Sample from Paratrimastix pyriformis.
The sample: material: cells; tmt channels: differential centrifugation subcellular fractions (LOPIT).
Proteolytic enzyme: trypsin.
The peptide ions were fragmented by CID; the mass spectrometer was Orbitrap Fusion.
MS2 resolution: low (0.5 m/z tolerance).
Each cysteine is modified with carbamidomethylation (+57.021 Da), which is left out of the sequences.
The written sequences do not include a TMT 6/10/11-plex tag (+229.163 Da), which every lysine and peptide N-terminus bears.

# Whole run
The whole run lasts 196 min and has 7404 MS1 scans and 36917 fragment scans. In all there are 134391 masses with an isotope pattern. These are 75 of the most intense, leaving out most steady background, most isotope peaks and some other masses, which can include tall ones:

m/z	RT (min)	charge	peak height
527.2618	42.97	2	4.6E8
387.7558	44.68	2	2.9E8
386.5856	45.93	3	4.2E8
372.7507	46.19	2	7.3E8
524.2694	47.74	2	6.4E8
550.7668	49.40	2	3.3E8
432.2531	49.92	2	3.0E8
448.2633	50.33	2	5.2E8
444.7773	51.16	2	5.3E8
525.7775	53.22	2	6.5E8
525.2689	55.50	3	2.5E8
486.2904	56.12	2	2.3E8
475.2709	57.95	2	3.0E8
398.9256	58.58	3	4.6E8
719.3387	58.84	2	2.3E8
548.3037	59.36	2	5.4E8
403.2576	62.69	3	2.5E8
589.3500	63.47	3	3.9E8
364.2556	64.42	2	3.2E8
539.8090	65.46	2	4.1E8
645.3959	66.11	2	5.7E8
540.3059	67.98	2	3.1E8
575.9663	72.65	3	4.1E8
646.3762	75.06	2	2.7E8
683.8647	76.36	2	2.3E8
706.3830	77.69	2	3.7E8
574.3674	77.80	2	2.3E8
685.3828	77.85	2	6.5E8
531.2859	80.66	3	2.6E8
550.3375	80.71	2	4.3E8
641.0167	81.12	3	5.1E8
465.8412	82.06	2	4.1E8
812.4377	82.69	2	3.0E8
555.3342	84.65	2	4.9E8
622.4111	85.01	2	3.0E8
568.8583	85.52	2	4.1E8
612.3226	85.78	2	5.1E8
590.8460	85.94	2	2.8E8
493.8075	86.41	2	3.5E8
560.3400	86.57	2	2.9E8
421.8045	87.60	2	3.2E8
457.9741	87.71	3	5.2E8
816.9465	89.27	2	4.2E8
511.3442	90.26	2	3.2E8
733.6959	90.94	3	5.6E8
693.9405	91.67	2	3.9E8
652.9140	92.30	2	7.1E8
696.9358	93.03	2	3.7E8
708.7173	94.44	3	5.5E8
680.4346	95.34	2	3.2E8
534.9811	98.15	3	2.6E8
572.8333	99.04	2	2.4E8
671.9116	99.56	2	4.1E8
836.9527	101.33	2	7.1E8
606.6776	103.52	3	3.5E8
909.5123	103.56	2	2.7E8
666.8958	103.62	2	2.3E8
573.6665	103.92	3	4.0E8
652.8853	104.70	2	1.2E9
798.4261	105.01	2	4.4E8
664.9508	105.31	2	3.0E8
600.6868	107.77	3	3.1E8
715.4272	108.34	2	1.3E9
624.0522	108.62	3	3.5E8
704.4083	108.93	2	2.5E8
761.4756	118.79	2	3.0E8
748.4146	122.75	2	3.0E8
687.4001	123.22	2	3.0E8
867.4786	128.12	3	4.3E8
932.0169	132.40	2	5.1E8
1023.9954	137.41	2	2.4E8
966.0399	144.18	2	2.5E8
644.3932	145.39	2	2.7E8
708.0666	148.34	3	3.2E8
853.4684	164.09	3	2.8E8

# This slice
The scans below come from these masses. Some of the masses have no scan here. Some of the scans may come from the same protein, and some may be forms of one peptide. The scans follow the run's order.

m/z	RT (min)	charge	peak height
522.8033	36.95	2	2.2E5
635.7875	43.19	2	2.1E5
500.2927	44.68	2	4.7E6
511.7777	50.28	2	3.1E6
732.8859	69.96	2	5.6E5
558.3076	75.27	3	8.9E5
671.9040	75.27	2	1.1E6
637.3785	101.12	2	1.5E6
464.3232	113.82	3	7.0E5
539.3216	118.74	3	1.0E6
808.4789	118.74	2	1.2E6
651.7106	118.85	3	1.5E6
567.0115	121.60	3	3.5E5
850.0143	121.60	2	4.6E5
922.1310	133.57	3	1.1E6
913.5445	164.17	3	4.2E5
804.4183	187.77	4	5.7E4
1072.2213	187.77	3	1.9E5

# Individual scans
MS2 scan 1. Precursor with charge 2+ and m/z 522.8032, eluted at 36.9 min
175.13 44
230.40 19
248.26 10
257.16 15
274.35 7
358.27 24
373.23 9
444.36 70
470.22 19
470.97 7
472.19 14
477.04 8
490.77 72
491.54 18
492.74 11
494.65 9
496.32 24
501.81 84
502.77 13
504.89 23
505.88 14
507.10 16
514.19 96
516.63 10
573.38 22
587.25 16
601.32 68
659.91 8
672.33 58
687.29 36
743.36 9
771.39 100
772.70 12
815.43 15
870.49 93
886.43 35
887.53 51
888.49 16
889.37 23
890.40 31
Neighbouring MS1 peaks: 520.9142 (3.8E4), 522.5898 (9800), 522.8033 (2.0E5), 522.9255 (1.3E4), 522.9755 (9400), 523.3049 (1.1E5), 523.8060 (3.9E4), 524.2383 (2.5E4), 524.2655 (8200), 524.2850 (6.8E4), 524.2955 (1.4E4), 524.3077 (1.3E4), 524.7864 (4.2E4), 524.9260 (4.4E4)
Putative IDs: {"QNEAVVR": "confident"}
Peak labels: 175.13 y1, 257.16 y2-NH3, 274.35 y2, 358.27 b1, 373.23 y3, 444.36 y4, 472.19 b2, 514.19 precursor-H2O 2+, 573.38 y5 or a3, 601.32 b3, 672.33 b4, 687.29 y6, 771.39 b5, 870.49 b6

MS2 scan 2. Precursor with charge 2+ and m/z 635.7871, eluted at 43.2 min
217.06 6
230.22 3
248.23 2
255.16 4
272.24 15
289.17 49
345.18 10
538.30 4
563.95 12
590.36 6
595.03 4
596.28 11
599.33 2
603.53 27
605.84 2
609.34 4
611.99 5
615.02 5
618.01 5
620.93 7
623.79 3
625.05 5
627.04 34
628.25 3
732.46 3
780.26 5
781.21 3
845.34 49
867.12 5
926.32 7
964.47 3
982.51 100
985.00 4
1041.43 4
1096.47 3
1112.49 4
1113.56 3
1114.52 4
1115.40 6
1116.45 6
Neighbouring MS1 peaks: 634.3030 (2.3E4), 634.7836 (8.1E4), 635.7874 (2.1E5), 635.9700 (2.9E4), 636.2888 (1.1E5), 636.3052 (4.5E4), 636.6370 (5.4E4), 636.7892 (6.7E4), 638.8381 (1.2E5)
Putative IDs: {"DCQFSDNR": "leaning"}
Peak labels: 272.24 y2-NH3, 289.17 y2, 345.18 b1, 627.04 precursor-H2O 2+, 780.26 b4, 781.21 b4 isotope, 926.32 y7, 964.47 b6-H2O, 982.51 b6, 1096.47 b7

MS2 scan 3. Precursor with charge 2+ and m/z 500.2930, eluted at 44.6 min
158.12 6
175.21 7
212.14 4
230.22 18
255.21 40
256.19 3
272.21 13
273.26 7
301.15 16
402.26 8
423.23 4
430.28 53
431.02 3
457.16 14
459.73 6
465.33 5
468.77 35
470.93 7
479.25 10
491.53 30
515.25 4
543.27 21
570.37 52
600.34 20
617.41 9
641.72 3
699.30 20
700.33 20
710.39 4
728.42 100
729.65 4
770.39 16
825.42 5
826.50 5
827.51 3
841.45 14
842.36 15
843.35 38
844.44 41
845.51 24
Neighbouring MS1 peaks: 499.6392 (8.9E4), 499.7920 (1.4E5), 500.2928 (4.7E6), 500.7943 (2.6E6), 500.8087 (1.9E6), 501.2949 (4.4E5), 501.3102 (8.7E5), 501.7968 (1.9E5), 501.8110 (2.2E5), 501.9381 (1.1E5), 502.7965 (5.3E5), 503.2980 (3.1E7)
Putative IDs: {"ATPAASPR": "leaning"}
Peak labels: 158.12 y1-NH3, 175.21 y1, 272.21 y2, 301.15 b1, 402.26 b2, 430.28 y4, 491.53 precursor-H2O 2+, 570.37 b4, 699.30 y7, 710.39 b6-H2O, 728.42 b6, 825.42 b7

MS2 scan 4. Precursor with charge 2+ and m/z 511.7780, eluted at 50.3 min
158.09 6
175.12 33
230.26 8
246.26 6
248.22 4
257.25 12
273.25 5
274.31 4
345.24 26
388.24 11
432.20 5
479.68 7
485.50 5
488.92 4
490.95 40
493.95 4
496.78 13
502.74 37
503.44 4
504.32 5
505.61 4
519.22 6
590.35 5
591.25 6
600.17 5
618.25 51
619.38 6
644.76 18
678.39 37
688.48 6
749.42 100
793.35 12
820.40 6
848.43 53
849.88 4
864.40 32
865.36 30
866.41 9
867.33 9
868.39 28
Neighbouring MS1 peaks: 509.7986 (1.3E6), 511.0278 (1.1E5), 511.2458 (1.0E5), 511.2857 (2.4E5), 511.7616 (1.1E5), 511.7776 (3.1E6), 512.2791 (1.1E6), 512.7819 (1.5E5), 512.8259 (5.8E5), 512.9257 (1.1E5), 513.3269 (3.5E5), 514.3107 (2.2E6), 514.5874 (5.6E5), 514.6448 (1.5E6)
Putative IDs: {"DSSVMVR": "confident"}
Peak labels: 158.09 y1-NH3, 175.12 y1, 257.25 y2-NH3, 345.24 b1, 388.24 y3-NH3, 432.20 b2, 502.74 precursor-H2O 2+, 504.32 y4, 519.22 b3, 590.35 a4, 591.25 y5, 618.25 b4, 619.38 b4 isotope, 678.39 y6, 749.42 b5, 820.40 a6, 848.43 b6

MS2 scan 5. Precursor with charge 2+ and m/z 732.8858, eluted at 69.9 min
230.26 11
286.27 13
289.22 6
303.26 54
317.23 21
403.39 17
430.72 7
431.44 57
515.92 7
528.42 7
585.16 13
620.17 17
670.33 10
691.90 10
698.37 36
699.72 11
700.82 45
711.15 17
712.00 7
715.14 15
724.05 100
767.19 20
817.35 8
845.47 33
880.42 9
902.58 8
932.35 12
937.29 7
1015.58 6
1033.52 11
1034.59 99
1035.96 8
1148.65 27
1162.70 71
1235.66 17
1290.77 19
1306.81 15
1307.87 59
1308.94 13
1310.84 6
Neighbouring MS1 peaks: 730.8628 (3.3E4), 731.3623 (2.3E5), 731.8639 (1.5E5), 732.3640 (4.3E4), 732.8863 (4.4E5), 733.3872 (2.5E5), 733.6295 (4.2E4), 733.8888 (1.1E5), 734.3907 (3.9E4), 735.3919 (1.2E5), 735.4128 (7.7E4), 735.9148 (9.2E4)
Putative IDs: {"SNPGLFSTEQR": "confident"}
Peak labels: 286.27 y2-NH3, 289.22 a1, 303.26 y2, 317.23 b1, 403.39 a2, 431.44 b2, 528.42 b3, 585.16 b4, 620.17 y5, 670.33 a5, 698.37 b5, 724.05 precursor-H2O 2+, 767.19 y6, 845.47 b6, 880.42 y7, 932.35 b7, 937.29 y8, 1015.58 b8-H2O, 1033.52 b8, 1034.59 y9, 1148.65 y10, 1162.70 b9, 1290.77 b10

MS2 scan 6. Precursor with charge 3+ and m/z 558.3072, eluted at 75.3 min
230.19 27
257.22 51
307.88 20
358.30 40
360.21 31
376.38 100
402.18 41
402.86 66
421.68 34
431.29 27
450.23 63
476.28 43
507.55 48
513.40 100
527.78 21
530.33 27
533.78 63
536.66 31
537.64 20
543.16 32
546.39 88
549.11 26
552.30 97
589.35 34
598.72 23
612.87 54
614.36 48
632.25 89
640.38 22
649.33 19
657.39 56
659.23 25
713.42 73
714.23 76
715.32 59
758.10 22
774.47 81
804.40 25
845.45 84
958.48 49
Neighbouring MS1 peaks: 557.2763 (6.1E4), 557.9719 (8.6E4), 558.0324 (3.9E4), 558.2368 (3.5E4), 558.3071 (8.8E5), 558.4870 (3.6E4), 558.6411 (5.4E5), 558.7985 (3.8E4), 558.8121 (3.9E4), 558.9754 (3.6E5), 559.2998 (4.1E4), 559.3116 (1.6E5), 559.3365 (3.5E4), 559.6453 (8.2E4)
Putative IDs: {"AWGDDAITTHK": "confident"}
Peak labels: 307.88 y3 2+, 358.30 y1-H2O or y4 2+, 376.38 y1, 450.23 y6 2+, 513.40 y2, 530.33 b8 2+, 552.30 precursor-H2O 3+, 614.36 y3, 640.38 b10-H2O 2+, 649.33 b10 2+, 659.23 b4, 774.47 b5, 845.45 b6, 958.48 b7

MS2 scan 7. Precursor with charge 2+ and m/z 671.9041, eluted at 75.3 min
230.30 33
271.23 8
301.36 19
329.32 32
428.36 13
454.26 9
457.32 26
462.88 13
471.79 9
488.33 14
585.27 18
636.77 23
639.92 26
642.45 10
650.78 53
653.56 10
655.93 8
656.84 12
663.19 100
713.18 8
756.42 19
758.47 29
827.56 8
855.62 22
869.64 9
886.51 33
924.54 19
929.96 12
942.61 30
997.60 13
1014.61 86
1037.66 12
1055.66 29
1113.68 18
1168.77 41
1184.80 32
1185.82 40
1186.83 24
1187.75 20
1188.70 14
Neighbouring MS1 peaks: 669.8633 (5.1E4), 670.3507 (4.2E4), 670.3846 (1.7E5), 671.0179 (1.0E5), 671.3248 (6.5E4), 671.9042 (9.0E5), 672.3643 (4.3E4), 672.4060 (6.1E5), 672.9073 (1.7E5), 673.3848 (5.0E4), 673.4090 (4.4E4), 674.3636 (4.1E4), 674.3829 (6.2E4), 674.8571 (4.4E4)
Putative IDs: {"VQQGNVSILR": "confident"}
Peak labels: 271.23 y2-NH3, 301.36 a1, 329.32 b1, 457.32 b2, 488.33 y4, 585.27 b3, 642.45 b4, 663.19 precursor-H2O 2+, 756.42 b5, 758.47 y7, 827.56 a6, 855.62 b6, 886.51 y8, 924.54 b7-H2O, 942.61 b7, 997.60 y9-NH3, 1014.61 y9, 1037.66 b8-H2O, 1055.66 b8, 1168.77 b9

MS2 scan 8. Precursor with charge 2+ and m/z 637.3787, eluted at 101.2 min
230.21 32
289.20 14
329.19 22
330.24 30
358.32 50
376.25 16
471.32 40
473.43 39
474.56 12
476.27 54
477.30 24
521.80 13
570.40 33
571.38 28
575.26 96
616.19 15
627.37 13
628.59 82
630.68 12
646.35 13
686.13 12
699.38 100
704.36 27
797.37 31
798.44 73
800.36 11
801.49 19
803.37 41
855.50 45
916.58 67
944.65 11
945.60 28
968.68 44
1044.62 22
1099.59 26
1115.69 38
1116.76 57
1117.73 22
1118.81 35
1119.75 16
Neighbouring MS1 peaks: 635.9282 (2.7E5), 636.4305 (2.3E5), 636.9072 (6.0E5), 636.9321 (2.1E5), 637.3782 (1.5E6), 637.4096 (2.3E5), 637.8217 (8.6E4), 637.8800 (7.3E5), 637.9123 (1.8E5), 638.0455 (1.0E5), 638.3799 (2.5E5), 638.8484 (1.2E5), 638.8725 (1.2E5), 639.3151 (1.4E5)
Putative IDs: {"QLVEVGLMR": "confident"}
Peak labels: 289.20 y2-NH3, 330.24 a1, 358.32 b1, 471.32 b2, 476.27 y4, 570.40 b3, 575.26 y5, 628.59 precursor-H2O 2+, 699.38 b4, 704.36 y6, 798.44 b5, 803.37 y7, 855.50 b6, 916.58 y8, 968.68 b7, 1099.59 b8

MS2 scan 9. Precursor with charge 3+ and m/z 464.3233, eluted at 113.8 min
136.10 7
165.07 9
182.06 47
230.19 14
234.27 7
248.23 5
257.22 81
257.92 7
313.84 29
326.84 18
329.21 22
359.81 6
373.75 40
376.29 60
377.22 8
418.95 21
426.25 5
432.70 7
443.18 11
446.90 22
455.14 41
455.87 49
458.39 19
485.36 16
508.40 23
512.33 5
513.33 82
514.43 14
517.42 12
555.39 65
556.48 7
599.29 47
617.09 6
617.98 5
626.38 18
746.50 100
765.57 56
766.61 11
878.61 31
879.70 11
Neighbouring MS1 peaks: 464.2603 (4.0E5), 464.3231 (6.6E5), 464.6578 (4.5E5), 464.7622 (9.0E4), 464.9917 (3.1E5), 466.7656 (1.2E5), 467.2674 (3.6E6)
Putative IDs: {"LLVPLLHK": "confident"}
Peak labels: 257.22 y2 2+, 313.84 y3 2+, 326.84 b4 2+, 376.29 y1, 377.22 y1 isotope, 418.95 y5 2+, 458.39 precursor-H2O 3+, 508.40 b7 2+, 513.33 y2, 514.43 y2 isotope, 555.39 b3, 556.48 b3 isotope, 626.38 y3, 765.57 b5, 766.61 b5 isotope, 878.61 b6, 879.70 b6 isotope

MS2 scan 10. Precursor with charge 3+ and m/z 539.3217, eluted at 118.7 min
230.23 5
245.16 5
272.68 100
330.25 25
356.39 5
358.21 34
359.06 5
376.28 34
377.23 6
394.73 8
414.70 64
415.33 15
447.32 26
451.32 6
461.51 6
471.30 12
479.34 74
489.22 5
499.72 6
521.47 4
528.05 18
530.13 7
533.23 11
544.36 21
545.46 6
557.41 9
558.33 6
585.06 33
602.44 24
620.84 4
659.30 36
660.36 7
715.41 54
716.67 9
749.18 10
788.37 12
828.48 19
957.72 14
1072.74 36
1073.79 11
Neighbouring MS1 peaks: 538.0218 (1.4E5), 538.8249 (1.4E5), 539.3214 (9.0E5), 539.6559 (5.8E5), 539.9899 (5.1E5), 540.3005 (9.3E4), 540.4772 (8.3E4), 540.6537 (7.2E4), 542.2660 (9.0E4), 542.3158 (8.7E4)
Putative IDs: {"MGAILLEDPAK": "confident"}
Peak labels: 245.16 b3 2+, 272.68 y3 2+, 330.25 y4 2+, 358.21 b5 2+ or y1-H2O, 376.28 y1, 377.23 y1 isotope, 394.73 y5 2+, 414.70 b6 2+, 447.32 y2, 451.32 y6 2+, 471.30 b3-H2O, 479.34 b7 2+, 489.22 b3, 528.05 b8-H2O 2+, 533.23 precursor-H2O 3+, 544.36 y3, 545.46 y3 isotope, 585.06 b9 2+, 602.44 b4, 620.84 b10 2+, 659.30 y4, 660.36 y4 isotope, 715.41 b5, 788.37 y5, 828.48 b6, 957.72 b7, 1072.74 b8, 1073.79 b8 isotope

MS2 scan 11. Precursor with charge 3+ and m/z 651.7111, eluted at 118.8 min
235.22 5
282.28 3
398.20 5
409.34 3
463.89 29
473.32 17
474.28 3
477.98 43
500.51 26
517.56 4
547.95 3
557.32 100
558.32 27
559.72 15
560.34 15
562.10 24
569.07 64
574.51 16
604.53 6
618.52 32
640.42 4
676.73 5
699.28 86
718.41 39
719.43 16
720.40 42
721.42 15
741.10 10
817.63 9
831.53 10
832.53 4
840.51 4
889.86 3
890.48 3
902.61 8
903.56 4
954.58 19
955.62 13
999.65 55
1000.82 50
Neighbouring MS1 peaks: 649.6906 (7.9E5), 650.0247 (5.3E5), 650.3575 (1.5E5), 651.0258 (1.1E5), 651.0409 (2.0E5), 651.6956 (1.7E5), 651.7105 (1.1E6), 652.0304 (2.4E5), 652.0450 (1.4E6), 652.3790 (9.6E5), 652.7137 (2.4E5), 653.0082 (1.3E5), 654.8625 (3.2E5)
Putative IDs: {"LVDYPHPALPLYAVR": "confident"}
Peak labels: 409.34 b5 2+, 477.98 b6 2+, 500.51 y9 2+, 557.32 b3, 558.32 b3 isotope, 562.10 b8 2+, 569.07 y10 2+, 618.52 b9 2+, 699.28 y12 2+, 718.41 y6, 719.43 y6 isotope, 720.40 b4, 721.42 b4 isotope, 817.63 b5, 831.53 y7, 832.53 y7 isotope, 840.51 b13 2+, 902.61 y8, 903.56 y8 isotope, 954.58 b6, 955.62 b6 isotope, 999.65 y9

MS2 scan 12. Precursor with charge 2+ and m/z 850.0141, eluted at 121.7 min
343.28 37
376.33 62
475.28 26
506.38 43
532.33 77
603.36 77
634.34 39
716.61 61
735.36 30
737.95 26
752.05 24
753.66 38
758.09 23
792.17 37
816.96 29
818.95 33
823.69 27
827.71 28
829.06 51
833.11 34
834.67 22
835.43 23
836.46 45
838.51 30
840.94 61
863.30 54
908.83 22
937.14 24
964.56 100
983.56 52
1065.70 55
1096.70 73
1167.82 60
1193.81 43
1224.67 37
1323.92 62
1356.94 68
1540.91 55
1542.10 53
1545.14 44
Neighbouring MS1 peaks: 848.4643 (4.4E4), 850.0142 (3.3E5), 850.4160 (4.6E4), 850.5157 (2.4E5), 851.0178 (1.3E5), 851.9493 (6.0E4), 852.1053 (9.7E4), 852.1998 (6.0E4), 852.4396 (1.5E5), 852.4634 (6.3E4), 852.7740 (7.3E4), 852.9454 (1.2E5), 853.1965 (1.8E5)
Putative IDs: {"LYQTTFLAGVK": "confident"}
Peak labels: 343.28 b1, 376.33 y1, 475.28 y2, 506.38 b2, 532.33 y3, 603.36 y4, 634.34 b3, 716.61 y5, 735.36 b4, 836.46 b5, 840.94 precursor-H2O 2+, 863.30 y6, 964.56 y7, 983.56 b6, 1065.70 y8, 1096.70 b7, 1167.82 b8, 1193.81 y9, 1224.67 b9, 1323.92 b10, 1356.94 y10

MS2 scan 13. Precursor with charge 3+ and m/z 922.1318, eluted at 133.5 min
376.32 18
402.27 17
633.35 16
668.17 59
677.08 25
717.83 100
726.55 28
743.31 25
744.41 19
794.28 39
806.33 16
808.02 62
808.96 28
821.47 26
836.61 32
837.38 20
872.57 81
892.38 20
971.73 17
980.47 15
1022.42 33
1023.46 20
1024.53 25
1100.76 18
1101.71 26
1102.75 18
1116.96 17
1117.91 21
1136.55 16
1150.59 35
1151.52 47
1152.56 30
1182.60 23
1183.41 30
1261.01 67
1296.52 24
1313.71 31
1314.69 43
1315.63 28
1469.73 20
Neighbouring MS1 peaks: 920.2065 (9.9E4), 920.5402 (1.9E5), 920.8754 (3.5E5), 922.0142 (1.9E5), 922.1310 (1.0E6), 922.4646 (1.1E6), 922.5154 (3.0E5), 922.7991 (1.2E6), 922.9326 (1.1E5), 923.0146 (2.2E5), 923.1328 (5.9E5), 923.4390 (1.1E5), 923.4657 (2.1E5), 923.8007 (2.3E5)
Putative IDs: {"DHLQAPIFNSVYGASECIMGVAR": "confident"}
Peak labels: 402.27 y4, 633.35 b9 2+, 677.08 b10 2+, 726.55 b11 2+, 794.28 b5, 806.33 y7, 836.61 b13 2+, 980.47 b16 2+, 1022.42 y9, 1023.46 y9 isotope, 1116.96 b18 2+, 1150.59 y11, 1151.52 b8, 1152.56 b8 isotope, 1296.52 y12-NH3, 1313.71 y12

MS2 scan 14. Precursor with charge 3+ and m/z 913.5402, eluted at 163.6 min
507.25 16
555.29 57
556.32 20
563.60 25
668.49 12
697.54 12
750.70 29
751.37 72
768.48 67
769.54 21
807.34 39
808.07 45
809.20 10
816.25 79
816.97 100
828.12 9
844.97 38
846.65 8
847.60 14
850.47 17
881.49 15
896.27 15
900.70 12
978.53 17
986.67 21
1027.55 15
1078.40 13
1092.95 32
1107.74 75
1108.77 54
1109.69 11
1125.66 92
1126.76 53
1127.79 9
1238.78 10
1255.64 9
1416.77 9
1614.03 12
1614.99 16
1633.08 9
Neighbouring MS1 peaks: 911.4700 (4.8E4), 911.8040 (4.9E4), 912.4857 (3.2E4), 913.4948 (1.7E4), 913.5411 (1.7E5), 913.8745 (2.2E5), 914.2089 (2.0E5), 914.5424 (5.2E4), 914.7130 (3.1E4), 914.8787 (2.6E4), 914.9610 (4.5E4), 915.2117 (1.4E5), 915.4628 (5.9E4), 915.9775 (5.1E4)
Putative IDs: {"LVALAAPIEPPQALPDSSALPALVR": "fairly confident"}
Peak labels: 555.29 y5, 556.32 y5 isotope, 563.60 y11 2+, 668.49 y6, 697.54 b5, 751.37 b13 2+, 768.48 b6, 769.54 b6 isotope, 807.34 b14 2+, 816.25 y16 2+, 978.53 b8, 1092.95 b20 2+, 1107.74 b9, 1108.77 b9 isotope, 1125.66 y11, 1126.76 y11 isotope, 1238.78 y12, 1614.03 b14

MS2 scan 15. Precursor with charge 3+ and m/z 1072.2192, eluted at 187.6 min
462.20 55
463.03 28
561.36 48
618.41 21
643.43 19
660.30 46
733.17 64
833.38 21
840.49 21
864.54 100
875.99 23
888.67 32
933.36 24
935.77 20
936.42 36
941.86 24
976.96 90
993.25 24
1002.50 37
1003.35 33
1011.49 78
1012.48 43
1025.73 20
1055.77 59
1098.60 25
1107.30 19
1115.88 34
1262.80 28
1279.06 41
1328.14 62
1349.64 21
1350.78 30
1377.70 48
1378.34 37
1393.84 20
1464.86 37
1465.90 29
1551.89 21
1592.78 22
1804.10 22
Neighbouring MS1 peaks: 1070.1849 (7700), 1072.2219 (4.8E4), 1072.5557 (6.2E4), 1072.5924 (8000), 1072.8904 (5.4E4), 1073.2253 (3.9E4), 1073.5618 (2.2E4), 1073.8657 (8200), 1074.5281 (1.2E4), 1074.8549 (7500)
Putative IDs: {"SISTFVFGPEVASAENSFLNDIVVDATR": "confident"}
Peak labels: 462.20 y4, 561.36 y5, 618.41 b4, 643.43 y6-NH3, 660.30 y6, 864.54 b6, 875.99 y16 2+, 888.67 y8, 933.36 b16 2+, 976.96 b17 2+, 1002.50 y9, 1011.49 b7, 1012.48 b7 isotope, 1025.73 y19 2+, 1107.30 b19 2+, 1115.88 y10, 1262.80 y11, 1328.14 b23 2+, 1349.64 y12 or y25 2+, 1377.70 b24 2+, 1393.84 b11, 1464.86 b12, 1465.90 b12 isotope, 1551.89 b13, 1592.78 y14

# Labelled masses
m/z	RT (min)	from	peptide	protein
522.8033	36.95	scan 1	QNEAVVR	Nuclear pore complex protein (A0ABQ8UJ38)
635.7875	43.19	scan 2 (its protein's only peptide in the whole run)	DCQFSDNR (uncertain)	Serine/threonine-protein kinase EDR1 (A0ABQ8UVL4), if the peptide is right (rests on one peptide)
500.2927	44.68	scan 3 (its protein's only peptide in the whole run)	ATPAASPR (uncertain)	C3H1-type domain-containing protein (A0ABQ8UWP1), if the peptide is right (rests on one peptide)
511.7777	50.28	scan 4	DSSVMVR	Major royal jelly protein (A0ABQ8UJ78)
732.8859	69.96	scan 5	SNPGLFSTEQR	Uncharacterized protein (A0ABQ8U372)
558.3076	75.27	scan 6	AWGDDAITTHK	Uncharacterized protein (A0ABQ8U372)
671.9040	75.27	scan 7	VQQGNVSILR	Nuclear pore complex protein (A0ABQ8UJ38)
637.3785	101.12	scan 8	QLVEVGLMR	Nuclear pore complex protein (A0ABQ8UJ38)
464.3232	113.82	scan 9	LLVPLLHK	Nuclear pore complex protein (A0ABQ8UJ38)
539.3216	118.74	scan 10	MGAILLEDPAK	Nuclear pore complex protein (A0ABQ8UJ38)
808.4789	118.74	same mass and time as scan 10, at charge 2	MGAILLEDPAK	Nuclear pore complex protein (A0ABQ8UJ38)
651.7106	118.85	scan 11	LVDYPHPALPLYAVR	Nuclear pore complex protein (A0ABQ8UJ38)
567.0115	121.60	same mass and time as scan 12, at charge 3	LYQTTFLAGVK	Major royal jelly protein (A0ABQ8UJ78)
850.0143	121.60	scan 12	LYQTTFLAGVK	Major royal jelly protein (A0ABQ8UJ78)
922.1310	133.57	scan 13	DHLQAPIFNSVYGASECIMGVAR	Plant auxin-responsive GH3 (A0ABQ8UVT7)
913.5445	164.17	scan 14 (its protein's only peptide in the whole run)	LVALAAPIEPPQALPDSSALPALVR	RNA polymerase II-associated protein 1 (A0ABQ8UR95) (rests on one peptide)
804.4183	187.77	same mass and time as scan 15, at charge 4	SISTFVFGPEVASAENSFLNDIVVDATR	Major royal jelly protein (A0ABQ8UJ78)
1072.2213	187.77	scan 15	SISTFVFGPEVASAENSFLNDIVVDATR	Major royal jelly protein (A0ABQ8UJ78)

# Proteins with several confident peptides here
- Scans 1, 7, 8, 9, 10 and 11: 6 peptides of Nuclear pore complex protein (PAPYR_5333, A0ABQ8UJ38). These scans cover residues 625-635, 696-710, 1009-1017, 1034-1041, 1179-1188 and 1323-1329 of its 1685 residues.
- Scans 4, 12 and 15: 3 peptides of Major royal jelly protein (PAPYR_7265, A0ABQ8UJ78). These scans cover residues 49-59, 161-188 and 328-334 of its 469 residues.
- Scans 5 and 6: 2 peptides of Uncharacterized protein (PAPYR_11756, A0ABQ8U372). These scans cover residues 128-138 and 197-207 of its 353 residues.